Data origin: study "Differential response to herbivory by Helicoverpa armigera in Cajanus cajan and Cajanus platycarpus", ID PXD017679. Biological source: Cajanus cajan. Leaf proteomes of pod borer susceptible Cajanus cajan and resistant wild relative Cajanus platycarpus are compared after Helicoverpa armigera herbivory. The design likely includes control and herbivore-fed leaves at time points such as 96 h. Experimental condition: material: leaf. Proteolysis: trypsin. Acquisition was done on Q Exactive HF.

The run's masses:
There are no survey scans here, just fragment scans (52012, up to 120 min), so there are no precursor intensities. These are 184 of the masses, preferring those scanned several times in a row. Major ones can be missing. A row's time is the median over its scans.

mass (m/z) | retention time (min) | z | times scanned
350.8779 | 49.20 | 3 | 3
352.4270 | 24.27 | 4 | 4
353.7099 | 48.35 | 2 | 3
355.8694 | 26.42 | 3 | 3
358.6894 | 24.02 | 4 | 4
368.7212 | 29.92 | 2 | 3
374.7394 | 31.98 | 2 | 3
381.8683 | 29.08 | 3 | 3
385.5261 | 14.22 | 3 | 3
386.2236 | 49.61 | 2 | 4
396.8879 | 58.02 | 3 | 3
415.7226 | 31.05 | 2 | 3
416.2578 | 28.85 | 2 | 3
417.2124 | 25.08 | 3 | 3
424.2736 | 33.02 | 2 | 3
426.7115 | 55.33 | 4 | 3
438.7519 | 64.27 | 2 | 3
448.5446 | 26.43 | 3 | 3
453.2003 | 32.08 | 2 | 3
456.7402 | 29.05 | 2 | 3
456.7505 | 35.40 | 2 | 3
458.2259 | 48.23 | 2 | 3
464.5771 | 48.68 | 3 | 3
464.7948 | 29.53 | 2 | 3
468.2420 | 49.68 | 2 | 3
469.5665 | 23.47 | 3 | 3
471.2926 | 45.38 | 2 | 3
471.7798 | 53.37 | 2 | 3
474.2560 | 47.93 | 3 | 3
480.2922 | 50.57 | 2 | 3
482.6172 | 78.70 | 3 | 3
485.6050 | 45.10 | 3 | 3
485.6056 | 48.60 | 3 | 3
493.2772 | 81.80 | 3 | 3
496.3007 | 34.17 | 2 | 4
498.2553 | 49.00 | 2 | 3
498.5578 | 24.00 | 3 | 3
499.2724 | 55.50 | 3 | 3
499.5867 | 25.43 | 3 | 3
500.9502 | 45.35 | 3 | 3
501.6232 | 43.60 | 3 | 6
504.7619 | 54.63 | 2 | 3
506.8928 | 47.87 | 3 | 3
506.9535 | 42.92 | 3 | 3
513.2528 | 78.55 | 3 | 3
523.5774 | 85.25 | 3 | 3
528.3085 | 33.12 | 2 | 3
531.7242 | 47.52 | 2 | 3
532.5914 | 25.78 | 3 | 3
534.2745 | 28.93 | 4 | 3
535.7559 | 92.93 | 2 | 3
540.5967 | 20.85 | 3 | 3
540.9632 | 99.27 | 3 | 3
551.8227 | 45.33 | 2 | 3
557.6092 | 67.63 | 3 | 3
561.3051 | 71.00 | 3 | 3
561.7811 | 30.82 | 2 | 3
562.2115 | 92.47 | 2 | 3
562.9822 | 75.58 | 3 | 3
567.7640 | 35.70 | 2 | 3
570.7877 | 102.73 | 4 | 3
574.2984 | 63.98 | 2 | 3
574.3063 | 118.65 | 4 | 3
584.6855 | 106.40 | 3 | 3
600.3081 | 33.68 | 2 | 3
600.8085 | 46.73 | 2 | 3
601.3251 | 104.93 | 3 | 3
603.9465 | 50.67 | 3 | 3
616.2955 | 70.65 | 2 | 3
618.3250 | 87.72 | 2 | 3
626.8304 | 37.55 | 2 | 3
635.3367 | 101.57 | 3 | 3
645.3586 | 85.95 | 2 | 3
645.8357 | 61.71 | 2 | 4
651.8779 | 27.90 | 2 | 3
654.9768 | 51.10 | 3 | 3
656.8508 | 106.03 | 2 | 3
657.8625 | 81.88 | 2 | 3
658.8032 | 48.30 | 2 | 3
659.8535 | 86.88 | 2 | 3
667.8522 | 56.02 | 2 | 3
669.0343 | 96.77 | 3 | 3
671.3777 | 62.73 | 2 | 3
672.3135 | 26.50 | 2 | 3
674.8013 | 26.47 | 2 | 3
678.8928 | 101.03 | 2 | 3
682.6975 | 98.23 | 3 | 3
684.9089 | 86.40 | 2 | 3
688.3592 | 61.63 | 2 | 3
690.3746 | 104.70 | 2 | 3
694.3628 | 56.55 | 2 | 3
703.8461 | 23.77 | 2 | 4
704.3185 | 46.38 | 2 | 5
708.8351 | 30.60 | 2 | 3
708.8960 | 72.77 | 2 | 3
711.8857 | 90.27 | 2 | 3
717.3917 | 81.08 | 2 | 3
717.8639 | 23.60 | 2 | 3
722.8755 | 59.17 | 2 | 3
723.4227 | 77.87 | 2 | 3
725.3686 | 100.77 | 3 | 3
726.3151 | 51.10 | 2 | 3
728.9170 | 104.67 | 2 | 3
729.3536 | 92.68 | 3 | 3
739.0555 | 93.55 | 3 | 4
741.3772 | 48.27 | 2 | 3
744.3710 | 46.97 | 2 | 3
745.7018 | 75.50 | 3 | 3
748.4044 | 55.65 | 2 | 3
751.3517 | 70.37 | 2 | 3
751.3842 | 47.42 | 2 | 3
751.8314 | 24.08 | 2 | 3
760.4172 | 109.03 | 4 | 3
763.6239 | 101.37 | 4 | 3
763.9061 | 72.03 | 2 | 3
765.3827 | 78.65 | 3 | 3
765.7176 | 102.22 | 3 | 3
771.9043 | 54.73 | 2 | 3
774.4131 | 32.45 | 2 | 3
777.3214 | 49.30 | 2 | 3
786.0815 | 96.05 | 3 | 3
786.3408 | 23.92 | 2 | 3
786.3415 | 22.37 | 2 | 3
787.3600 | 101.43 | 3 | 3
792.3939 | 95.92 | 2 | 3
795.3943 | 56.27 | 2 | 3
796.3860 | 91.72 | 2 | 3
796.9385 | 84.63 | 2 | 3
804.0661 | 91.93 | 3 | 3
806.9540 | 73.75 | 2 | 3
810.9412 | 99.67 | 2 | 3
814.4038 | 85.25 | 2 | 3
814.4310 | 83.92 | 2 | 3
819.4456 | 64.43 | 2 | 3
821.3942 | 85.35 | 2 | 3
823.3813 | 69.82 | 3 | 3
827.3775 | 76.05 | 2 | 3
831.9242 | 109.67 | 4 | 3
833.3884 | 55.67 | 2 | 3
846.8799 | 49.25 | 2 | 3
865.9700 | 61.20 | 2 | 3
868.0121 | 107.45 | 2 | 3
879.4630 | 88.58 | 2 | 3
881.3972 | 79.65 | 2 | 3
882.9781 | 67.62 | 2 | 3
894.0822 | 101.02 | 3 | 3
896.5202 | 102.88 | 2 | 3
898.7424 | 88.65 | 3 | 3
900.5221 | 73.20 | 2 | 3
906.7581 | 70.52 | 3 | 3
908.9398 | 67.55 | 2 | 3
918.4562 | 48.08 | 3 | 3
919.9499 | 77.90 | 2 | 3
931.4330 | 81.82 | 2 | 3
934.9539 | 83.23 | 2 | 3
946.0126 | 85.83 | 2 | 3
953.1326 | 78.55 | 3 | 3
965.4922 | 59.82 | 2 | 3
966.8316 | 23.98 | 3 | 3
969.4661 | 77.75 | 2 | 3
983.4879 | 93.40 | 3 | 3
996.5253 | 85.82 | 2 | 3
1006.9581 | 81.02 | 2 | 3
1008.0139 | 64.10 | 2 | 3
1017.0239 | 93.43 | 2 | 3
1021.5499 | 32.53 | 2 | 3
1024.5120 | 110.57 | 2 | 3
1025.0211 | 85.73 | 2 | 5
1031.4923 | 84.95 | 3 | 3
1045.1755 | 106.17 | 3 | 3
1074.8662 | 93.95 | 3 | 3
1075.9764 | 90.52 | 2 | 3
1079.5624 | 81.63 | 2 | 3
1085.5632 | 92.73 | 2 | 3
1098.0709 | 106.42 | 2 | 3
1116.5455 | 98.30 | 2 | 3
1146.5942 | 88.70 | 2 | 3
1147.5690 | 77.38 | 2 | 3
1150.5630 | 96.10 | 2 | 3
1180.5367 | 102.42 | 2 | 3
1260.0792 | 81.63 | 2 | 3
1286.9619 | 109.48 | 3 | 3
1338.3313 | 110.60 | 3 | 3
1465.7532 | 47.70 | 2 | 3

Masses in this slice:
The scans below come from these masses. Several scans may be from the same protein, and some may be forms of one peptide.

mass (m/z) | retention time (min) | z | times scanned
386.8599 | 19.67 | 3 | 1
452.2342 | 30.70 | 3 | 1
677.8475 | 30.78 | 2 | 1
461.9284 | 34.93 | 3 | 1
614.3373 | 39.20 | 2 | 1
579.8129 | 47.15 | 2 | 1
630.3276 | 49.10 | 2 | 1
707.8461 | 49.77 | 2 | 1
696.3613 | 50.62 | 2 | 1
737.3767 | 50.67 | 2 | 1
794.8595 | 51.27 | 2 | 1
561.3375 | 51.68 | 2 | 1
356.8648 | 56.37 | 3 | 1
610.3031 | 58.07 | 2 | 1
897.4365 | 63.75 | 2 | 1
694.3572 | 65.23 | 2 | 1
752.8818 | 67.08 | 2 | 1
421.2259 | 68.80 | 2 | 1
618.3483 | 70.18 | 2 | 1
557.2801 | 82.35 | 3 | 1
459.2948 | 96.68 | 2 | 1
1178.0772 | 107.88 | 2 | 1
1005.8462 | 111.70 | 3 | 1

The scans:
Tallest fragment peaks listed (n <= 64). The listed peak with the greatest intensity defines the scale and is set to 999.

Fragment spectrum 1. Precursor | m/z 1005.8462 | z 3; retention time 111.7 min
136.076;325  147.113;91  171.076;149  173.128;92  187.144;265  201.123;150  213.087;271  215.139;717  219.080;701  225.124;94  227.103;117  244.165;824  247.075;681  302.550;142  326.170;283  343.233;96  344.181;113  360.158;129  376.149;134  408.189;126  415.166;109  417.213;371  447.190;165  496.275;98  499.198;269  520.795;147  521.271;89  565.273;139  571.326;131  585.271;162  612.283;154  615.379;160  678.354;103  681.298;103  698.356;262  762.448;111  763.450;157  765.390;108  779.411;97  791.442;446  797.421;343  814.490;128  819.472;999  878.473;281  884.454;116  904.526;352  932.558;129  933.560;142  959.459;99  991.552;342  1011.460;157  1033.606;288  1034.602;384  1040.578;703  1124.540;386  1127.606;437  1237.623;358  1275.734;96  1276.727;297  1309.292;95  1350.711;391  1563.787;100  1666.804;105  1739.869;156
Call: DMISPSSGVHIILPDYYSPEGMGLIVPK, 0.90
Source protein: Glycerol-3-phosphate dehydrogenase (KK1_029330, A0A151S2C5)
Fragment matches:
136.076;325[imm Y]  147.113;91[y1]  171.076;149[none]  173.128;92[none]  187.144;265[none]  201.123;150[none]  213.087;271[none]  215.139;717[none]  219.080;701[a2]  225.124;94[none]  227.103;117[none]  244.165;824[y2]  247.075;681[b2]  302.550;142[none]  326.170;283[internal-LPD]  343.233;96[y3]  344.181;113[none]  360.158;129[b3]  376.149;134[internal-PDY]  408.189;126[none]  415.166;109[internal-PEGM]  417.213;371[none]  447.190;165[b4]  496.275;98[none]  499.198;269[none]  520.795;147[y10 2+]  521.271;89[none]  565.273;139[internal-PSSGVH]  571.326;131[none]  585.271;162[internal-PEGMGL]  612.283;154[none]  615.379;160[none]  678.354;103[none]  681.298;103[none]  698.356;262[none]  762.448;111[none]  763.450;157[none]  765.390;108[none]  779.411;97[none]  791.442;446[none]  797.421;343[none]  814.490;128[y8]  819.472;999[none]  878.473;281[none]  884.454;116[none]  904.526;352[none]  932.558;129[none]  933.560;142[none]  959.459;99[none]  991.552;342[none]  1011.460;157[b10]  1033.606;288[none]  1034.602;384[none]  1040.578;703[y10]  1124.540;386[b11]  1127.606;437[y11]  1237.623;358[b12]  1275.734;96[none]  1276.727;297[none]  1309.292;95[none]  1350.711;391[b13]  1563.787;100[none]  1666.804;105[none]  1739.869;156[none]

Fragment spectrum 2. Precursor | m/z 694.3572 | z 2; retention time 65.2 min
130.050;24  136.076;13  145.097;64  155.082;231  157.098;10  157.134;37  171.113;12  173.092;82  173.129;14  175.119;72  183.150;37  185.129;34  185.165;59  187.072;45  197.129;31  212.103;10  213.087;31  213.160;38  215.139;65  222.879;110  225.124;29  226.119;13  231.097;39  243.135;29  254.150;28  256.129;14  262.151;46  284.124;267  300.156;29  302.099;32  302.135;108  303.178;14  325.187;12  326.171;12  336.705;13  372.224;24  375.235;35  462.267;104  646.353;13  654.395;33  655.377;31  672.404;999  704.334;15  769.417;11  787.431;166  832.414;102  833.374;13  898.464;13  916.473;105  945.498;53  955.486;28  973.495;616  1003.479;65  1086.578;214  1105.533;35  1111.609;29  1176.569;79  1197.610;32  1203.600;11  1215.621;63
Call: ATELGEDPISLSR, 0.99
Source protein: cysteine--tRNA ligase (KK1_009412, A0A151TT72)
Fragment matches:
130.050;24[none]  136.076;13[none]  145.097;64[a2]  155.082;231[b2-H2O]  157.098;10[none]  157.134;37[none]  171.113;12[internal-LG]  173.092;82[b2]  173.129;14[none]  175.119;72[y1]  183.150;37[none]  185.129;34[none]  185.165;59[none]  187.072;45[internal-GE]  197.129;31[none]  212.103;10[none]  213.087;31[internal-DP]  213.160;38[none]  215.139;65[internal-EL-CO]  222.879;110[none]  225.124;29[internal-EL-H2O]  226.119;13[none]  231.097;39[internal-TE]  243.135;29[internal-EL]  254.150;28[none]  256.129;14[none]  262.151;46[y2]  284.124;267[b3-H2O]  300.156;29[internal-ELG]  302.099;32[internal-GED]  302.135;108[b3]  303.178;14[none]  325.187;12[none]  326.171;12[internal-DPI]  336.705;13[y6 2+]  372.224;24[none]  375.235;35[y3]  462.267;104[y4]  646.353;13[none]  654.395;33[y6-H2O]  655.377;31[y6-NH3]  672.404;999[y6]  704.334;15[none]  769.417;11[y7-H2O]  787.431;166[y7]  832.414;102[none]  833.374;13[none]  898.464;13[y8-H2O]  916.473;105[y8]  945.498;53[none]  955.486;28[y9-H2O]  973.495;616[y9]  1003.479;65[none]  1086.578;214[y10]  1105.533;35[none]  1111.609;29[none]  1176.569;79[none]  1197.610;32[y11-H2O]  1203.600;11[none]  1215.621;63[y11]
Probable second peptide in the scan: VIAC(cam)IGETLEQR (2+), giving b2 213.160, y2 303.178, y5 646.353, y7 832.414, y8 945.498, y9 1105.533, y10 1176.569

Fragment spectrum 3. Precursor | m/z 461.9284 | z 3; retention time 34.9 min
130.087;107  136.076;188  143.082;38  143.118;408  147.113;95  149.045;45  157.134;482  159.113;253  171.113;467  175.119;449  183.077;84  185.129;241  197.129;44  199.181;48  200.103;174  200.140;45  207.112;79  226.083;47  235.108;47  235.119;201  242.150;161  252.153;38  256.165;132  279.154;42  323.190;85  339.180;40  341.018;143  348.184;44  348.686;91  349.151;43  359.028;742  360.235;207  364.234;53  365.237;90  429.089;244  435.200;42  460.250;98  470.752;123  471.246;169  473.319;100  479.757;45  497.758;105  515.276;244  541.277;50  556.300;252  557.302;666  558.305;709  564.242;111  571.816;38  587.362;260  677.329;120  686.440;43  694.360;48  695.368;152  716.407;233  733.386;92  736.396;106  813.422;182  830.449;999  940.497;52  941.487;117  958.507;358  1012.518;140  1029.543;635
Call: VAAIAQNENLGKR, 0.99
Source protein: Glycerol-3-phosphate dehydrogenase (KK1_029330, A0A151S2C5)
Fragment matches:
130.087;107[none]  136.076;188[none]  143.082;38[internal-AA]  143.118;408[a2]  147.113;95[none]  149.045;45[none]  157.134;482[internal-AI-CO]  159.113;253[none]  171.113;467[b2]  175.119;449[y1]  183.077;84[none]  185.129;241[internal-AI]  197.129;44[none]  199.181;48[none]  200.103;174[internal-AQ]  200.140;45[none]  207.112;79[none]  226.083;47[none]  235.108;47[none]  235.119;201[none]  242.150;161[b3]  252.153;38[none]  256.165;132[internal-AAI]  279.154;42[none]  323.190;85[none]  339.180;40[none]  341.018;143[none]  348.184;44[none]  348.686;91[none]  349.151;43[none]  359.028;742[none]  360.235;207[y3]  364.234;53[none]  365.237;90[none]  429.089;244[none]  435.200;42[none]  460.250;98[none]  470.752;123[y8-H2O 2+]  471.246;169[y8-NH3 2+]  473.319;100[y4]  479.757;45[y8 2+]  497.758;105[none]  515.276;244[y9 2+]  541.277;50[none]  556.300;252[none]  557.302;666[none]  558.305;709[none]  564.242;111[none]  571.816;38[y10 2+]  587.362;260[y5]  677.329;120[none]  686.440;43[none]  694.360;48[none]  695.368;152[none]  716.407;233[y6]  733.386;92[none]  736.396;106[none]  813.422;182[y7-NH3]  830.449;999[y7]  940.497;52[y8-H2O]  941.487;117[y8-NH3]  958.507;358[y8]  1012.518;140[y9-NH3]  1029.543;635[y9]

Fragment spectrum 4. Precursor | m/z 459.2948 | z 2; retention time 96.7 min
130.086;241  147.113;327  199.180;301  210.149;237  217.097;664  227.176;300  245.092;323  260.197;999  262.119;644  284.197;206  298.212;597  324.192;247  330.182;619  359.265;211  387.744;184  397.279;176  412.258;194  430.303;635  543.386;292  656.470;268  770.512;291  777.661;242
Call: FNLLAVIK, 0.99
Source protein: Ubiquitin carboxyl-terminal hydrolase (KK1_007234, A0A151U5F8)
Fragment matches:
130.086;241[y1-NH3]  147.113;327[y1]  199.180;301[internal-LL-CO]  210.149;237[none]  217.097;664[none]  227.176;300[internal-LL]  245.092;323[b2-NH3]  260.197;999[y2]  262.119;644[b2]  284.197;206[internal-LAV]  298.212;597[internal-LLA]  324.192;247[none]  330.182;619[none]  359.265;211[y3]  387.744;184[none]  397.279;176[internal-LLAV]  412.258;194[internal-NLLA]  430.303;635[y4]  543.386;292[y5]  656.470;268[y6]  770.512;291[y7]  777.661;242[none]

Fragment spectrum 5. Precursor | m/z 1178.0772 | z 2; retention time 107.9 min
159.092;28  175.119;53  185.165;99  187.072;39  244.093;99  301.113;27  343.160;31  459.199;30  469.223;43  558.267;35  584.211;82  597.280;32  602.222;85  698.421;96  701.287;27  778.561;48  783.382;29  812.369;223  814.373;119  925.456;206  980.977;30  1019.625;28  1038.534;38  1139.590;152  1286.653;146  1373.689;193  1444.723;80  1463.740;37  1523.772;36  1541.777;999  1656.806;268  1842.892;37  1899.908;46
Call: IVGGEGWDPASFTILSQQYMR, 0.99
Source protein: Glycerol-3-phosphate dehydrogenase (KK1_029330, A0A151S2C5)
Fragment matches:
159.092;28[imm W]  175.119;53[y1]  185.165;99[a2]  187.072;39[internal-GE]  244.093;99[internal-GGE]  301.113;27[internal-GGEG]  343.160;31[internal-VGGE]  459.199;30[none]  469.223;43[y3]  558.267;35[none]  584.211;82[none]  597.280;32[y4]  602.222;85[none]  698.421;96[none]  701.287;27[none]  778.561;48[none]  783.382;29[none]  812.369;223[y6]  814.373;119[b8]  925.456;206[y7]  980.977;30[none]  1019.625;28[none]  1038.534;38[y8]  1139.590;152[y9]  1286.653;146[y10]  1373.689;193[y11]  1444.723;80[y12]  1463.740;37[none]  1523.772;36[y13-H2O]  1541.777;999[y13]  1656.806;268[y14]  1842.892;37[y15]  1899.908;46[y16]

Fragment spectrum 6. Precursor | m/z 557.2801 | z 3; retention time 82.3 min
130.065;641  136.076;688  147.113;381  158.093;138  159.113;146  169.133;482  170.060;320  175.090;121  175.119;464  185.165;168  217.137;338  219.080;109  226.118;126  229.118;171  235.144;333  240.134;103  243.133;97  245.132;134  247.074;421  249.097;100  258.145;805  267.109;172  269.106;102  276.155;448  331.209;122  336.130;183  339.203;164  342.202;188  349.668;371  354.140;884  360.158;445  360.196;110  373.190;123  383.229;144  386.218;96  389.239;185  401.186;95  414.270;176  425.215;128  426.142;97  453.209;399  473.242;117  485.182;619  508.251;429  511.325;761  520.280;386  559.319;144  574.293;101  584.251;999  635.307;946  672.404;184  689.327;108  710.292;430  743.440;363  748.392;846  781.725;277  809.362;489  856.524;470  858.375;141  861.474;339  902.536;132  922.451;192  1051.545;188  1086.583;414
Call: VSEHMPQIIDMIEK, 0.99
Source protein: cysteine--tRNA ligase (KK1_009412, A0A151TT72)
Fragment matches:
130.065;641[none]  136.076;688[none]  147.113;381[y1]  158.093;138[none]  159.113;146[a2]  169.133;482[none]  170.060;320[none]  175.090;121[none]  175.119;464[none]  185.165;168[none]  217.137;338[none]  219.080;109[none]  226.118;126[none]  229.118;171[none]  235.144;333[none]  240.134;103[none]  243.133;97[none]  245.132;134[none]  247.074;421[none]  249.097;100[none]  258.145;805[y2-H2O]  267.109;172[none]  269.106;102[none]  276.155;448[y2]  331.209;122[none]  336.130;183[internal-SEH-H2O]  339.203;164[internal-PQI]  342.202;188[internal-IID]  349.668;371[none]  354.140;884[internal-SEH]  360.158;445[internal-IDM]  360.196;110[none]  373.190;123[none]  383.229;144[none]  386.218;96[none]  389.239;185[y3]  401.186;95[none]  414.270;176[none]  425.215;128[a4]  426.142;97[none]  453.209;399[b4]  473.242;117[internal-IIDM]  485.182;619[internal-SEHM]  508.251;429[none]  511.325;761[none]  520.280;386[y4]  559.319;144[none]  574.293;101[none]  584.251;999[b5]  635.307;946[y5]  672.404;184[none]  689.327;108[b12-NH3 2+]  710.292;430[none]  743.440;363[none]  748.392;846[y6]  781.725;277[none]  809.362;489[b7]  856.524;470[none]  858.375;141[none]  861.474;339[y7]  902.536;132[none]  922.451;192[b8]  1051.545;188[none]  1086.583;414[y9]

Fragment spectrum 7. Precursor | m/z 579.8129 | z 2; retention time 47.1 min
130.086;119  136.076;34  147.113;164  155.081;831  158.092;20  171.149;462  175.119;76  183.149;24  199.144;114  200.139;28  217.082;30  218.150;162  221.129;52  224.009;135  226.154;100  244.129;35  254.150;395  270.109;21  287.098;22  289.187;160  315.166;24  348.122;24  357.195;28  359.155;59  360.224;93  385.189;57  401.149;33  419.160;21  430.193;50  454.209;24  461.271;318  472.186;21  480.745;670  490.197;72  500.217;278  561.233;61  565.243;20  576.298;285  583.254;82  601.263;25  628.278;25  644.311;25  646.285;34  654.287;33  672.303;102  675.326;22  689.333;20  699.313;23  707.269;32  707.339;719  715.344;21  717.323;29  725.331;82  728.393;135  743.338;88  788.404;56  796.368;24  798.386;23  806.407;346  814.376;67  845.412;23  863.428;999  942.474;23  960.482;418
Call: VVPGVMDTAAAK, 0.99
Source protein: Glycerol-3-phosphate dehydrogenase (KK1_029330, A0A151S2C5)
Fragment matches:
130.086;119[y1-NH3]  136.076;34[none]  147.113;164[y1]  155.081;831[internal-PG]  158.092;20[none]  171.149;462[a2]  175.119;76[none]  183.149;24[none]  199.144;114[b2]  200.139;28[y2-H2O]  217.082;30[internal-DT]  218.150;162[y2]  221.129;52[none]  224.009;135[none]  226.154;100[none]  244.129;35[internal-TAA]  254.150;395[internal-VPG]  270.109;21[none]  287.098;22[none]  289.187;160[y3]  315.166;24[internal-TAAA]  348.122;24[internal-MDT]  357.195;28[none]  359.155;59[internal-DTAA]  360.224;93[y4]  385.189;57[internal-PGVM]  401.149;33[none]  419.160;21[internal-MDTA]  430.193;50[none]  454.209;24[none]  461.271;318[y5]  472.186;21[none]  480.745;670[y10 2+]  490.197;72[none]  500.217;278[internal-PGVMD]  561.233;61[none]  565.243;20[none]  576.298;285[y6]  583.254;82[none]  601.263;25[internal-PGVMDT]  628.278;25[none]  644.311;25[none]  646.285;34[none]  654.287;33[none]  672.303;102[none]  675.326;22[none]  689.333;20[y7-H2O]  699.313;23[none]  707.269;32[none]  707.339;719[y7]  715.344;21[none]  717.323;29[none]  725.331;82[none]  728.393;135[none]  743.338;88[none]  788.404;56[y8-H2O]  796.368;24[none]  798.386;23[none]  806.407;346[y8]  814.376;67[none]  845.412;23[y9-H2O]  863.428;999[y9]  942.474;23[y10-H2O]  960.482;418[y10]

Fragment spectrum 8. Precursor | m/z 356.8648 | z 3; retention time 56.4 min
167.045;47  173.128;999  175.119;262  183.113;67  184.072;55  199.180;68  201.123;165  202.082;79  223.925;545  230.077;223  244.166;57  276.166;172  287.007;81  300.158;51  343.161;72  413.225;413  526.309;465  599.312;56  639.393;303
Call: SINDLLHTR, 0.99
Source protein: cysteine--tRNA ligase (KK1_009412, A0A151TT72)
Fragment matches:
167.045;47[none]  173.128;999[a2]  175.119;262[y1]  183.113;67[b2-H2O]  184.072;55[none]  199.180;68[none]  201.123;165[b2]  202.082;79[internal-ND-CO]  223.925;545[none]  230.077;223[internal-ND]  244.166;57[none]  276.166;172[y2]  287.007;81[none]  300.158;51[none]  343.161;72[internal-IND]  413.225;413[y3]  526.309;465[y4]  599.312;56[none]  639.393;303[y5]

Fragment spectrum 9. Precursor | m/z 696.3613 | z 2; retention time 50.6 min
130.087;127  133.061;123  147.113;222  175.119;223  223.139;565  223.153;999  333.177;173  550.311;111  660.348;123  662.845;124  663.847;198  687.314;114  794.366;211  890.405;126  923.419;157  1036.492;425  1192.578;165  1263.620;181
Call: KAGVLENFAEGEK, 0.99
Source protein: NADH-ubiquinone reductase complex 1 MLRQ subunit (KK1_031369, A0A151RWS2)
Fragment matches:
130.087;127[y1-NH3]  133.061;123[none]  147.113;222[y1]  175.119;223[none]  223.139;565[none]  223.153;999[none]  333.177;173[y3]  550.311;111[none]  660.348;123[none]  662.845;124[none]  663.847;198[none]  687.314;114[none]  794.366;211[y7]  890.405;126[none]  923.419;157[y8]  1036.492;425[y9]  1192.578;165[y11]  1263.620;181[y12]

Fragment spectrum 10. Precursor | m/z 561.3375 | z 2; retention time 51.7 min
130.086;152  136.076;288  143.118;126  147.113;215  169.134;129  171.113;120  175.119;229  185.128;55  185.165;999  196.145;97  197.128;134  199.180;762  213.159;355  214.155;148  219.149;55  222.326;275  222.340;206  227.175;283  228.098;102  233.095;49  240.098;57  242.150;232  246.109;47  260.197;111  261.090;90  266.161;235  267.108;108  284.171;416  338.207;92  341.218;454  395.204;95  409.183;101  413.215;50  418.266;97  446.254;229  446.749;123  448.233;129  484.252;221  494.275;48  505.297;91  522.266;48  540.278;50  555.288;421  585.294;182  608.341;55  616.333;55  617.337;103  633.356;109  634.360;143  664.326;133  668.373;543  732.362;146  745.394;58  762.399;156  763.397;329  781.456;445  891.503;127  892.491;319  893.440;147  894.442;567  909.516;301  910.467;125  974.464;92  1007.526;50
Call: VIQILAAEHK, 0.99
Source protein: Glycerol-3-phosphate dehydrogenase (KK1_029330, A0A151S2C5)
Fragment matches:
130.086;152[y1-NH3]  136.076;288[none]  143.118;126[none]  147.113;215[y1]  169.134;129[none]  171.113;120[none]  175.119;229[none]  185.128;55[internal-LA]  185.165;999[a2]  196.145;97[none]  197.128;134[none]  199.180;762[none]  213.159;355[b2]  214.155;148[internal-IQ-CO]  219.149;55[none]  222.326;275[none]  222.340;206[none]  227.175;283[none]  228.098;102[none]  233.095;49[none]  240.098;57[none]  242.150;232[internal-IQ]  246.109;47[none]  260.197;111[none]  261.090;90[none]  266.161;235[y2-H2O]  267.108;108[internal-EH]  284.171;416[y2]  338.207;92[none]  341.218;454[b3]  395.204;95[y3-H2O]  409.183;101[internal-AAEH]  413.215;50[y3]  418.266;97[none]  446.254;229[y8-H2O 2+]  446.749;123[y8-NH3 2+]  448.233;129[none]  484.252;221[y4]  494.275;48[none]  505.297;91[none]  522.266;48[none]  540.278;50[none]  555.288;421[y5]  585.294;182[none]  608.341;55[none]  616.333;55[none]  617.337;103[none]  633.356;109[none]  634.360;143[none]  664.326;133[none]  668.373;543[y6]  732.362;146[none]  745.394;58[none]  762.399;156[none]  763.397;329[none]  781.456;445[y7]  891.503;127[y8-H2O]  892.491;319[y8-NH3]  893.440;147[none]  894.442;567[none]  909.516;301[y8]  910.467;125[none]  974.464;92[none]  1007.526;50[none]
Probable second peptide in the scan: LLMEQSSAIK (2+), giving b2 227.175, y2 260.197, y4 418.266, y5 505.297, y6 633.356, y7 762.399, y8 893.440

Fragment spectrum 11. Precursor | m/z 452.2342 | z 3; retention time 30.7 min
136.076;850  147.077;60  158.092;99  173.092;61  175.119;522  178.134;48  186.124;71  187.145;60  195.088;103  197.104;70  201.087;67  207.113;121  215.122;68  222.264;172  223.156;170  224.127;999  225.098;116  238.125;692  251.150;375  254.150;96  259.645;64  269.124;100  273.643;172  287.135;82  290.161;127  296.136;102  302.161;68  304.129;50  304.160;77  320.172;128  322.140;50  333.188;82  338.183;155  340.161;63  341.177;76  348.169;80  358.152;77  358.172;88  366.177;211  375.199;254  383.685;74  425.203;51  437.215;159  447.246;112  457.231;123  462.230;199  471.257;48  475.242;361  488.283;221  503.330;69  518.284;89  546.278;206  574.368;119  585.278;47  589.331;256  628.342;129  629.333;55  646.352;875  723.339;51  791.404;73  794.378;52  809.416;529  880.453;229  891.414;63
Call: HLSHAYGTLAER, 0.99
Source protein: Glycerol-3-phosphate dehydrogenase (KK1_029330, A0A151S2C5)
Fragment matches:
136.076;850[imm Y]  147.077;60[none]  158.092;99[y1-NH3]  173.092;61[internal-AE-CO]  175.119;522[y1]  178.134;48[none]  186.124;71[none]  187.145;60[none]  195.088;103[none]  197.104;70[internal-SH-CO]  201.087;67[internal-AE]  207.113;121[none]  215.122;68[none]  222.264;172[none]  223.156;170[a2]  224.127;999[none]  225.098;116[internal-SH]  238.125;692[b4 2+]  251.150;375[b2]  254.150;96[none]  259.645;64[none]  269.124;100[none]  273.643;172[b5 2+]  287.135;82[y2-NH3]  290.161;127[none]  296.136;102[internal-SHA]  302.161;68[none]  304.129;50[internal-YGT-H2O]  304.160;77[y2]  320.172;128[b3-H2O]  322.140;50[internal-YGT]  333.188;82[none]  338.183;155[b3]  340.161;63[none]  341.177;76[none]  348.169;80[none]  358.152;77[none]  358.172;88[y3-NH3]  366.177;211[none]  375.199;254[y3]  383.685;74[b7 2+]  425.203;51[b8-H2O 2+]  437.215;159[none]  447.246;112[a4]  457.231;123[b4-H2O]  462.230;199[none]  471.257;48[y4-NH3]  475.242;361[b4]  488.283;221[y4]  503.330;69[none]  518.284;89[a5]  546.278;206[b5]  574.368;119[none]  585.278;47[none]  589.331;256[y5]  628.342;129[y6-H2O]  629.333;55[none]  646.352;875[y6]  723.339;51[none]  791.404;73[y7-H2O]  794.378;52[none]  809.416;529[y7]  880.453;229[y8]  891.414;63[none]

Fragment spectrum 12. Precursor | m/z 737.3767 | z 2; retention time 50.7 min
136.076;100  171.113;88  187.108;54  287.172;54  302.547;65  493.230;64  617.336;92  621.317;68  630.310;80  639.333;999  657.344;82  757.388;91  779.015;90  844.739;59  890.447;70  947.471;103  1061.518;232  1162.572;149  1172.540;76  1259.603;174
Call: LTPTNGC(cam)ITNNLR, 0.99
Source protein: Glycerol-3-phosphate dehydrogenase (KK1_029330, A0A151S2C5)
Fragment matches:
136.076;100[none]  171.113;88[none]  187.108;54[none]  287.172;54[none]  302.547;65[none]  493.230;64[none]  617.336;92[y5]  621.317;68[y11-H2O 2+]  630.310;80[y11 2+]  639.333;999[none]  657.344;82[none]  757.388;91[none]  779.015;90[none]  844.739;59[none]  890.447;70[y7]  947.471;103[y8]  1061.518;232[y9]  1162.572;149[y10]  1172.540;76[none]  1259.603;174[y11]

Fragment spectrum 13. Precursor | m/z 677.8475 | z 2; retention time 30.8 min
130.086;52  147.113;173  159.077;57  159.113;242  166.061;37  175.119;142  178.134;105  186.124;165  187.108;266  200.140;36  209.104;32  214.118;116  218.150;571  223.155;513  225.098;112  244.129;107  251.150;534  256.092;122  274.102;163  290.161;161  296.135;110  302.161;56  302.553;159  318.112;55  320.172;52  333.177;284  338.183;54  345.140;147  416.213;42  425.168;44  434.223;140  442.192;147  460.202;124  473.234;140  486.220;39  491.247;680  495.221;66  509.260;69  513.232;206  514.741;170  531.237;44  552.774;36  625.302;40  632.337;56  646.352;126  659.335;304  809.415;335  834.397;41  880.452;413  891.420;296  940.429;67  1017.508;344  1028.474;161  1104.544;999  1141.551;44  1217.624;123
The same neutral mass as scan 11, in a different charge state and at about the same time. Recurring here: that scan's b2, b3, y1, y6, y7 and y8.
Call: HLSHAYGTLAER, 0.99
Source protein: Glycerol-3-phosphate dehydrogenase (KK1_029330, A0A151S2C5)
Fragment matches:
130.086;52[none]  147.113;173[none]  159.077;57[none]  159.113;242[none]  166.061;37[none]  175.119;142[y1]  178.134;105[none]  186.124;165[none]  187.108;266[none]  200.140;36[none]  209.104;32[none]  214.118;116[none]  218.150;571[none]  223.155;513[a2]  225.098;112[none]  244.129;107[none]  251.150;534[b2]  256.092;122[none]  274.102;163[none]  290.161;161[none]  296.135;110[internal-SHA]  302.161;56[none]  302.553;159[none]  318.112;55[none]  320.172;52[b3-H2O]  333.177;284[none]  338.183;54[b3]  345.140;147[none]  416.213;42[none]  425.168;44[none]  434.223;140[none]  442.192;147[none]  460.202;124[none]  473.234;140[none]  486.220;39[none]  491.247;680[none]  495.221;66[none]  509.260;69[y9 2+]  513.232;206[none]  514.741;170[none]  531.237;44[none]  552.774;36[y10 2+]  625.302;40[none]  632.337;56[none]  646.352;126[y6]  659.335;304[none]  809.415;335[y7]  834.397;41[none]  880.452;413[y8]  891.420;296[none]  940.429;67[none]  1017.508;344[y9]  1028.474;161[none]  1104.544;999[y10]  1141.551;44[none]  1217.624;123[y11]
Probable second peptide in the scan: NVIHGSDAVESAR (2+), giving b2 214.118, y6 632.337, y8 834.397, y9 891.420, y10 1028.474

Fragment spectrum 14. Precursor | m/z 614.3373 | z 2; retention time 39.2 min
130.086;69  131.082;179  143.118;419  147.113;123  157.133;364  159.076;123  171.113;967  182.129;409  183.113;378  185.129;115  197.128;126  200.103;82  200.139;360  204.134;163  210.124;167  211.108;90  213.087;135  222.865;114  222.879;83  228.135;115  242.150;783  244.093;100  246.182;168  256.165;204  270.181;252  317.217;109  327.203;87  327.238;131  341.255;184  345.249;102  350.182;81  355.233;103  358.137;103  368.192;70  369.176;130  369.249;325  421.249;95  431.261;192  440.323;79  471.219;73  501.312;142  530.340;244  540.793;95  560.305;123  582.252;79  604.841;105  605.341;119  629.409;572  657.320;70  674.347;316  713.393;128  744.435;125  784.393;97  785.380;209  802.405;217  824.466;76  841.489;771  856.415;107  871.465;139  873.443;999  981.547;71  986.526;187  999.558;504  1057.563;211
Relative to scan 3, the neutral mass is about 156.10 Da lighter. Shared peaks include that scan's b2 and b3. Moved by the same mass: that scan's y3 to 204.134 (y2 here), y4 to 317.217 (y3 here), y5 to 431.261 (y4 here), y6 to 560.305 (y5 here), y7 to 674.347 (y6 here).
Call: VAAIAQNENLGK, 0.99
Source protein: Glycerol-3-phosphate dehydrogenase (KK1_029330, A0A151S2C5)
Fragment matches:
130.086;69[y1-NH3]  131.082;179[none]  143.118;419[a2]  147.113;123[y1]  157.133;364[internal-AI-CO]  159.076;123[none]  171.113;967[b2]  182.129;409[none]  183.113;378[none]  185.129;115[internal-AI]  197.128;126[none]  200.103;82[internal-AQ]  200.139;360[none]  204.134;163[y2]  210.124;167[none]  211.108;90[none]  213.087;135[none]  222.865;114[none]  222.879;83[none]  228.135;115[none]  242.150;783[b3]  244.093;100[internal-NE]  246.182;168[none]  256.165;204[internal-AAI]  270.181;252[none]  317.217;109[y3]  327.203;87[internal-AAIA]  327.238;131[a4]  341.255;184[none]  345.249;102[none]  350.182;81[none]  355.233;103[b4]  358.137;103[internal-NEN]  368.192;70[none]  369.176;130[none]  369.249;325[none]  421.249;95[none]  431.261;192[y4]  440.323;79[none]  471.219;73[internal-NENL]  501.312;142[none]  530.340;244[none]  540.793;95[none]  560.305;123[y5]  582.252;79[none]  604.841;105[none]  605.341;119[none]  629.409;572[none]  657.320;70[y6-NH3]  674.347;316[y6]  713.393;128[none]  744.435;125[none]  784.393;97[y7-H2O]  785.380;209[y7-NH3]  802.405;217[y7]  824.466;76[none]  841.489;771[none]  856.415;107[y8-NH3]  871.465;139[none]  873.443;999[y8]  981.547;71[none]  986.526;187[y9]  999.558;504[none]  1057.563;211[y10]
Probable second peptide in the scan: QVGTPDVGGLRK (2+), giving b2 228.135, y5 530.340, y6 629.409, y7 744.435, y8 841.489, y10 999.558

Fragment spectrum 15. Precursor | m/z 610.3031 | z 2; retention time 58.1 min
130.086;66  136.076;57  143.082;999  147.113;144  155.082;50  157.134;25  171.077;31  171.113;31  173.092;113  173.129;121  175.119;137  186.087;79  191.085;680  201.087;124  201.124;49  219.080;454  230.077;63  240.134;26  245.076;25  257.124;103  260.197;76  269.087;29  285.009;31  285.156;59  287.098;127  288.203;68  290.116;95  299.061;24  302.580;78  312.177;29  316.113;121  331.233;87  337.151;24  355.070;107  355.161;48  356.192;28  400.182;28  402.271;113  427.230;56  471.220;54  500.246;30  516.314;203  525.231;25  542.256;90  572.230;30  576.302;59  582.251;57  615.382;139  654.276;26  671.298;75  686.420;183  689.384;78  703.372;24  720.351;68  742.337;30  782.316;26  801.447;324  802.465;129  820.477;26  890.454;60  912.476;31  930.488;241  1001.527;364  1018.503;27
Call: SMAEDAVNAAIK, 0.99
Source protein: Glycerol-3-phosphate dehydrogenase (KK1_029330, A0A151S2C5)
Fragment matches:
130.086;66[y1-NH3]  136.076;57[none]  143.082;999[internal-AA]  147.113;144[y1]  155.082;50[none]  157.134;25[none]  171.077;31[none]  171.113;31[internal-AV]  173.092;113[internal-AE-CO]  173.129;121[none]  175.119;137[none]  186.087;79[internal-NA]  191.085;680[a2]  201.087;124[internal-AE]  201.124;49[none]  219.080;454[b2]  230.077;63[none]  240.134;26[none]  245.076;25[internal-ED]  257.124;103[internal-NAA]  260.197;76[y2]  269.087;29[none]  285.009;31[none]  285.156;59[internal-AVN]  287.098;127[none]  288.203;68[none]  290.116;95[b3]  299.061;24[none]  302.580;78[none]  312.177;29[none]  316.113;121[internal-AED]  331.233;87[y3]  337.151;24[none]  355.070;107[none]  355.161;48[none]  356.192;28[internal-AVNA]  400.182;28[internal-DAVN]  402.271;113[y4]  427.230;56[none]  471.220;54[none]  500.246;30[none]  516.314;203[y5]  525.231;25[none]  542.256;90[none]  572.230;30[none]  576.302;59[none]  582.251;57[none]  615.382;139[y6]  654.276;26[none]  671.298;75[none]  686.420;183[y7]  689.384;78[none]  703.372;24[none]  720.351;68[none]  742.337;30[none]  782.316;26[none]  801.447;324[y8]  802.465;129[none]  820.477;26[none]  890.454;60[none]  912.476;31[y9-H2O]  930.488;241[y9]  1001.527;364[y10]  1018.503;27[none]

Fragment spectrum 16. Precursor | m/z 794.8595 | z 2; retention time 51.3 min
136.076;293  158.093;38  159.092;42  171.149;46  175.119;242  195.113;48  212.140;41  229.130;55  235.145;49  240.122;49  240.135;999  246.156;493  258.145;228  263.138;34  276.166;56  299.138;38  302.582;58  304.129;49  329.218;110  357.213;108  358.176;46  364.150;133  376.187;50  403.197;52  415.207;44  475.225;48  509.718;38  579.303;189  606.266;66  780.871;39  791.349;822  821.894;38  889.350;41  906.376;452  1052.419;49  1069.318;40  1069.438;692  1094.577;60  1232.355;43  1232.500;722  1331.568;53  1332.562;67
Call: GTVVYYDGQMNDAR, 0.99
Source protein: Glycerol-3-phosphate dehydrogenase (KK1_029330, A0A151S2C5)
Fragment matches:
136.076;293[imm Y]  158.093;38[y1-NH3]  159.092;42[none]  171.149;46[none]  175.119;242[y1]  195.113;48[none]  212.140;41[none]  229.130;55[y2-NH3]  235.145;49[internal-VY-CO]  240.122;49[none]  240.135;999[b3-H2O]  246.156;493[y2]  258.145;228[b3]  263.138;34[internal-VY]  276.166;56[none]  299.138;38[none]  302.582;58[none]  304.129;49[none]  329.218;110[a4]  357.213;108[b4]  358.176;46[none]  364.150;133[none]  376.187;50[none]  403.197;52[none]  415.207;44[none]  475.225;48[y4]  509.718;38[none]  579.303;189[none]  606.266;66[y5]  780.871;39[none]  791.349;822[y7]  821.894;38[none]  889.350;41[y8-NH3]  906.376;452[y8]  1052.419;49[y9-NH3]  1069.318;40[none]  1069.438;692[y9]  1094.577;60[none]  1232.355;43[none]  1232.500;722[y10]  1331.568;53[y11]  1332.562;67[y11 isotope]

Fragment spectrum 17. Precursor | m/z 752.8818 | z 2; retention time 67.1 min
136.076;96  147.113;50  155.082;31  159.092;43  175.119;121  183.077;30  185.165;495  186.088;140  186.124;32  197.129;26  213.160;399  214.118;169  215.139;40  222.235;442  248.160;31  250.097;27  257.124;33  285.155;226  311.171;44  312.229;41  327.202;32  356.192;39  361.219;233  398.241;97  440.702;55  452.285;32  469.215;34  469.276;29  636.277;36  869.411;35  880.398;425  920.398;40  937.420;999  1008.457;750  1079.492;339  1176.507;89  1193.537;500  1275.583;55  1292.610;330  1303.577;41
Call: VIVNAAGPFC(cam)DSVR, 0.99
Source protein: Glycerol-3-phosphate dehydrogenase (KK1_029330, A0A151S2C5)
Fragment matches:
136.076;96[none]  147.113;50[none]  155.082;31[internal-GP]  159.092;43[none]  175.119;121[y1]  183.077;30[none]  185.165;495[a2]  186.088;140[internal-NA]  186.124;32[internal-VN-CO]  197.129;26[none]  213.160;399[b2]  214.118;169[internal-VN]  215.139;40[none]  222.235;442[none]  248.160;31[none]  250.097;27[none]  257.124;33[internal-NAA]  285.155;226[internal-VNA]  311.171;44[none]  312.229;41[b3]  327.202;32[internal-IVN]  356.192;39[internal-VNAA]  361.219;233[y3]  398.241;97[internal-IVNA]  440.702;55[y7 2+]  452.285;32[none]  469.215;34[y8 2+]  469.276;29[none]  636.277;36[y5]  869.411;35[none]  880.398;425[y7]  920.398;40[y8-NH3]  937.420;999[y8]  1008.457;750[y9]  1079.492;339[y10]  1176.507;89[y11-NH3]  1193.537;500[y11]  1275.583;55[y12-NH3]  1292.610;330[y12]  1303.577;41[none]

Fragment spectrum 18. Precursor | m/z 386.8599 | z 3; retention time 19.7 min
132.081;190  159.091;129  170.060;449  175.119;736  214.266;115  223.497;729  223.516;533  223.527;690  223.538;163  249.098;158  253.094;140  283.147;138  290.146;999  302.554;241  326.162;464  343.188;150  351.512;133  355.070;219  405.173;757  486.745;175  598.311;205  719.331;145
Call: WRPGEKDDR, 0.99
Source protein: Ubiquitin carboxyl-terminal hydrolase (KK1_007234, A0A151U5F8)
Fragment matches:
132.081;190[none]  159.091;129[imm W]  170.060;449[none]  175.119;736[y1]  214.266;115[none]  223.497;729[none]  223.516;533[none]  223.527;690[none]  223.538;163[none]  249.098;158[none]  253.094;140[none]  283.147;138[none]  290.146;999[y2]  302.554;241[none]  326.162;464[b2-NH3]  343.188;150[b2]  351.512;133[none]  355.070;219[none]  405.173;757[y3]  486.745;175[y8 2+]  598.311;205[none]  719.331;145[y6]

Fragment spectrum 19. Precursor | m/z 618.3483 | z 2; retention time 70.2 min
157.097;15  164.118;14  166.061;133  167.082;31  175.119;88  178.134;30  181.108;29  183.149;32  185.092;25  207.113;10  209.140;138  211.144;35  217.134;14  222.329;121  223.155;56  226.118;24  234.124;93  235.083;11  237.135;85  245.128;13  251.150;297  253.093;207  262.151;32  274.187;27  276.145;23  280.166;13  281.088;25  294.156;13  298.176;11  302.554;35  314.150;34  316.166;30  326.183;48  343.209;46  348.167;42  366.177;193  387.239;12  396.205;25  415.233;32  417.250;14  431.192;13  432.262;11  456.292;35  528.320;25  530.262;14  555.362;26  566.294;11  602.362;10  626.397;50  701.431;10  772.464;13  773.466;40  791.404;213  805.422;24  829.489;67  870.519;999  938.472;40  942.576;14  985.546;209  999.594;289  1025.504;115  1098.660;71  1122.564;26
Call: no reliable match

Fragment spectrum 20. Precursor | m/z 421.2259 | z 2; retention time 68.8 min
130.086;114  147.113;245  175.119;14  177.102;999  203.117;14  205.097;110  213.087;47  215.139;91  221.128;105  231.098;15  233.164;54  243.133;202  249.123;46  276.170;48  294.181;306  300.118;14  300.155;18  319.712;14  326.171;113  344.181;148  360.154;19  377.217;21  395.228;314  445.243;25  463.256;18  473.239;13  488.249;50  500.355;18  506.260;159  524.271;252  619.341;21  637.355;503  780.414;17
Call: GFLETFK, 0.99
Source protein: Glycerol-3-phosphate dehydrogenase (KK1_029330, A0A151S2C5)
Fragment matches:
130.086;114[y1-NH3]  147.113;245[y1]  175.119;14[none]  177.102;999[a2]  203.117;14[none]  205.097;110[b2]  213.087;47[internal-ET-H2O]  215.139;91[internal-LE-CO]  221.128;105[internal-TF-CO]  231.098;15[internal-ET]  233.164;54[none]  243.133;202[internal-LE]  249.123;46[internal-TF]  276.170;48[y2-H2O]  294.181;306[y2]  300.118;14[none]  300.155;18[none]  319.712;14[none]  326.171;113[internal-LET-H2O]  344.181;148[internal-LET]  360.154;19[none]  377.217;21[y3-H2O]  395.228;314[y3]  445.243;25[none]  463.256;18[none]  473.239;13[none]  488.249;50[none]  500.355;18[none]  506.260;159[y4-H2O]  524.271;252[y4]  619.341;21[y5-H2O]  637.355;503[y5]  780.414;17[none]

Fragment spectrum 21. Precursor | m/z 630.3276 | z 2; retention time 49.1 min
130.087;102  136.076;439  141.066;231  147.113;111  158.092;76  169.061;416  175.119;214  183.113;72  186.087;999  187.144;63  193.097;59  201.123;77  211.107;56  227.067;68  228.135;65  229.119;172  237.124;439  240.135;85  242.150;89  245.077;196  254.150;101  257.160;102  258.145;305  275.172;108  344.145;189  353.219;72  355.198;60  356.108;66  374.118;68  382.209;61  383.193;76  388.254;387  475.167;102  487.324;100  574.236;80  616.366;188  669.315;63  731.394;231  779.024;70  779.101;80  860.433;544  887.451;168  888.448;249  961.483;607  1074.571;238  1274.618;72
Call: ANLTEDEVLQK, 0.99
Source protein: cysteine--tRNA ligase (KK1_009412, A0A151TT72)
Fragment matches:
130.087;102[y1-NH3]  136.076;439[none]  141.066;231[none]  147.113;111[y1]  158.092;76[a2]  169.061;416[b2-NH3]  175.119;214[none]  183.113;72[none]  186.087;999[b2]  187.144;63[none]  193.097;59[none]  201.123;77[internal-EV-CO]  211.107;56[internal-EV-H2O]  227.067;68[internal-ED-H2O]  228.135;65[internal-NL]  229.119;172[internal-EV]  237.124;439[none]  240.135;85[none]  242.150;89[internal-LQ]  245.077;196[internal-ED]  254.150;101[none]  257.160;102[y2-H2O]  258.145;305[y2-NH3]  275.172;108[y2]  344.145;189[internal-DEV]  353.219;72[none]  355.198;60[none]  356.108;66[internal-EDE-H2O]  374.118;68[internal-EDE]  382.209;61[b4-H2O]  383.193;76[b4-NH3]  388.254;387[y3]  475.167;102[internal-TEDE]  487.324;100[y4]  574.236;80[none]  616.366;188[y5]  669.315;63[none]  731.394;231[y6]  779.024;70[none]  779.101;80[none]  860.433;544[y7]  887.451;168[none]  888.448;249[none]  961.483;607[y8]  1074.571;238[y9]  1274.618;72[none]

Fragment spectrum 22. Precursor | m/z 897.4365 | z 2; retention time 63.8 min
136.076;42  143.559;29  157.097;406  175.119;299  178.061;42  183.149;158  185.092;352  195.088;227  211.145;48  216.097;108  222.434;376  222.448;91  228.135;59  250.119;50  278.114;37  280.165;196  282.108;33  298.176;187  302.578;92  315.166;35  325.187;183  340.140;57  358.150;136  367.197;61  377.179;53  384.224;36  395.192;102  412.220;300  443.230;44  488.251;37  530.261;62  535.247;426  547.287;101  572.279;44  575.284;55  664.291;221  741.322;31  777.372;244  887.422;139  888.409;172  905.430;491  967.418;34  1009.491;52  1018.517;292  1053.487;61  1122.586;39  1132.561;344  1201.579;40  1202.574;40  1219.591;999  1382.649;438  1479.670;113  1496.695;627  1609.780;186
Call: SPINYSNIQLESASDR, 0.99
Source protein: cysteine--tRNA ligase (KK1_009412, A0A151TT72)
Fragment matches:
136.076;42[imm Y]  143.559;29[none]  157.097;406[a2]  175.119;299[y1]  178.061;42[none]  183.149;158[internal-PI-CO]  185.092;352[b2]  195.088;227[none]  211.145;48[internal-PI]  216.097;108[none]  222.434;376[none]  222.448;91[none]  228.135;59[internal-IN]  250.119;50[internal-NY-CO]  278.114;37[internal-NY]  280.165;196[b3-H2O]  282.108;33[none]  298.176;187[b3]  302.578;92[none]  315.166;35[internal-SNI]  325.187;183[internal-PIN]  340.140;57[none]  358.150;136[none]  367.197;61[none]  377.179;53[y3]  384.224;36[a4]  395.192;102[b4-NH3]  412.220;300[b4]  443.230;44[none]  488.251;37[internal-PINY]  530.261;62[none]  535.247;426[y5]  547.287;101[a5]  572.279;44[none]  575.284;55[b5]  664.291;221[y6]  741.322;31[none]  777.372;244[y7]  887.422;139[y8-H2O]  888.409;172[y8-NH3]  905.430;491[y8]  967.418;34[none]  1009.491;52[none]  1018.517;292[y9]  1053.487;61[none]  1122.586;39[none]  1132.561;344[y10]  1201.579;40[y11-H2O]  1202.574;40[y11-NH3]  1219.591;999[y11]  1382.649;438[y12]  1479.670;113[y13-NH3]  1496.695;627[y13]  1609.780;186[y14]

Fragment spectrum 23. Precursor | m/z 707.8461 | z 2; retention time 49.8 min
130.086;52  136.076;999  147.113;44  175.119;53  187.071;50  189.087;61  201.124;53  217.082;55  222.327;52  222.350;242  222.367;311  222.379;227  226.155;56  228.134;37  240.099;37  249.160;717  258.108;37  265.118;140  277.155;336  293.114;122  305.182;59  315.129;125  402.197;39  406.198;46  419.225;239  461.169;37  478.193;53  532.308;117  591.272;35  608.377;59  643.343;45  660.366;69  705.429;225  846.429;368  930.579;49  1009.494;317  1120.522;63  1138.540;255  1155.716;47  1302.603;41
Call: LYEYGEQLNSAK, 0.99
Source protein: Apoptosis inhibitor 5 (KK1_004664, A0A151TYD3)
Fragment matches:
130.086;52[y1-NH3]  136.076;999[imm Y]  147.113;44[y1]  175.119;53[none]  187.071;50[internal-GE]  189.087;61[none]  201.124;53[y2-NH3]  217.082;55[none]  222.327;52[none]  222.350;242[none]  222.367;311[none]  222.379;227[none]  226.155;56[none]  228.134;37[internal-LN]  240.099;37[internal-EQ-H2O]  249.160;717[a2]  258.108;37[internal-EQ]  265.118;140[internal-YE-CO]  277.155;336[b2]  293.114;122[internal-YE]  305.182;59[y3]  315.129;125[internal-GEQ]  402.197;39[y4-NH3]  406.198;46[b3]  419.225;239[y4]  461.169;37[none]  478.193;53[internal-YGEQ]  532.308;117[y5]  591.272;35[none]  608.377;59[none]  643.343;45[y6-NH3]  660.366;69[y6]  705.429;225[none]  846.429;368[y8]  930.579;49[none]  1009.494;317[y9]  1120.522;63[y10-H2O]  1138.540;255[y10]  1155.716;47[none]  1302.603;41[none]

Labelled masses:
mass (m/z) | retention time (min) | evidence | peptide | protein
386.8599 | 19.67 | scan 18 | WRPGEKDDR | Ubiquitin carboxyl-terminal hydrolase (A0A151U5F8)
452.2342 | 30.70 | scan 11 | HLSHAYGTLAER | Glycerol-3-phosphate dehydrogenase (A0A151S2C5)
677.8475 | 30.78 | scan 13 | HLSHAYGTLAER | Glycerol-3-phosphate dehydrogenase (A0A151S2C5)
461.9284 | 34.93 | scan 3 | VAAIAQNENLGKR | Glycerol-3-phosphate dehydrogenase (A0A151S2C5)
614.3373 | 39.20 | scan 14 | VAAIAQNENLGK | Glycerol-3-phosphate dehydrogenase (A0A151S2C5)
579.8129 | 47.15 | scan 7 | VVPGVMDTAAAK | Glycerol-3-phosphate dehydrogenase (A0A151S2C5)
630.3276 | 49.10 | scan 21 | ANLTEDEVLQK | cysteine--tRNA ligase (A0A151TT72)
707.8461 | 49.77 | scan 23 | LYEYGEQLNSAK | Apoptosis inhibitor 5 (A0A151TYD3)
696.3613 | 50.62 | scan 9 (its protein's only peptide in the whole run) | KAGVLENFAEGEK | NADH-ubiquinone reductase complex 1 MLRQ subunit (A0A151RWS2) (rests on one peptide)
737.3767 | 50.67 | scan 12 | LTPTNGC(cam)ITNNLR | Glycerol-3-phosphate dehydrogenase (A0A151S2C5)
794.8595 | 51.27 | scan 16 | GTVVYYDGQMNDAR | Glycerol-3-phosphate dehydrogenase (A0A151S2C5)
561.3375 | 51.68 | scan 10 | VIQILAAEHK | Glycerol-3-phosphate dehydrogenase (A0A151S2C5)
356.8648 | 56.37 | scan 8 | SINDLLHTR | cysteine--tRNA ligase (A0A151TT72)
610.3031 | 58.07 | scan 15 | SMAEDAVNAAIK | Glycerol-3-phosphate dehydrogenase (A0A151S2C5)
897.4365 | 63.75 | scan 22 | SPINYSNIQLESASDR | cysteine--tRNA ligase (A0A151TT72)
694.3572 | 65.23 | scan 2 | ATELGEDPISLSR | cysteine--tRNA ligase (A0A151TT72)
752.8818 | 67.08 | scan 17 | VIVNAAGPFC(cam)DSVR | Glycerol-3-phosphate dehydrogenase (A0A151S2C5)
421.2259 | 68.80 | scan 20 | GFLETFK | Glycerol-3-phosphate dehydrogenase (A0A151S2C5)
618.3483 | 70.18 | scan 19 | unassigned | -
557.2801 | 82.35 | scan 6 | VSEHMPQIIDMIEK | cysteine--tRNA ligase (A0A151TT72)
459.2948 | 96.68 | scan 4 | FNLLAVIK | Ubiquitin carboxyl-terminal hydrolase (A0A151U5F8)
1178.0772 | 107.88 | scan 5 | IVGGEGWDPASFTILSQQYMR | Glycerol-3-phosphate dehydrogenase (A0A151S2C5)
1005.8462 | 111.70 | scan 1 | DMISPSSGVHIILPDYYSPEGMGLIVPK | Glycerol-3-phosphate dehydrogenase (A0A151S2C5)

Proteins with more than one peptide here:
- Scans 1, 3, 5, 7, 10, 11, 12, 13, 14, 15, 16, 17 and 20: 12 peptides of Glycerol-3-phosphate dehydrogenase (KK1_029330, A0A151S2C5). These scans cover residues 222-235, 289-302, 311-338, 444-455, 459-492, 501-537, 586-595 and 610-616 of its 629 residues.
- Scans 2, 6, 8, 21 and 22: 5 peptides of cysteine--tRNA ligase (KK1_009412, A0A151TT72). These scans cover residues 139-151, 175-188, 360-375, 440-448 and 496-506 of its 559 residues.
- Scans 4 and 18: 2 peptides of Ubiquitin carboxyl-terminal hydrolase (KK1_007234, A0A151U5F8). These scans cover residues 53-61 and 215-222 of its 335 residues.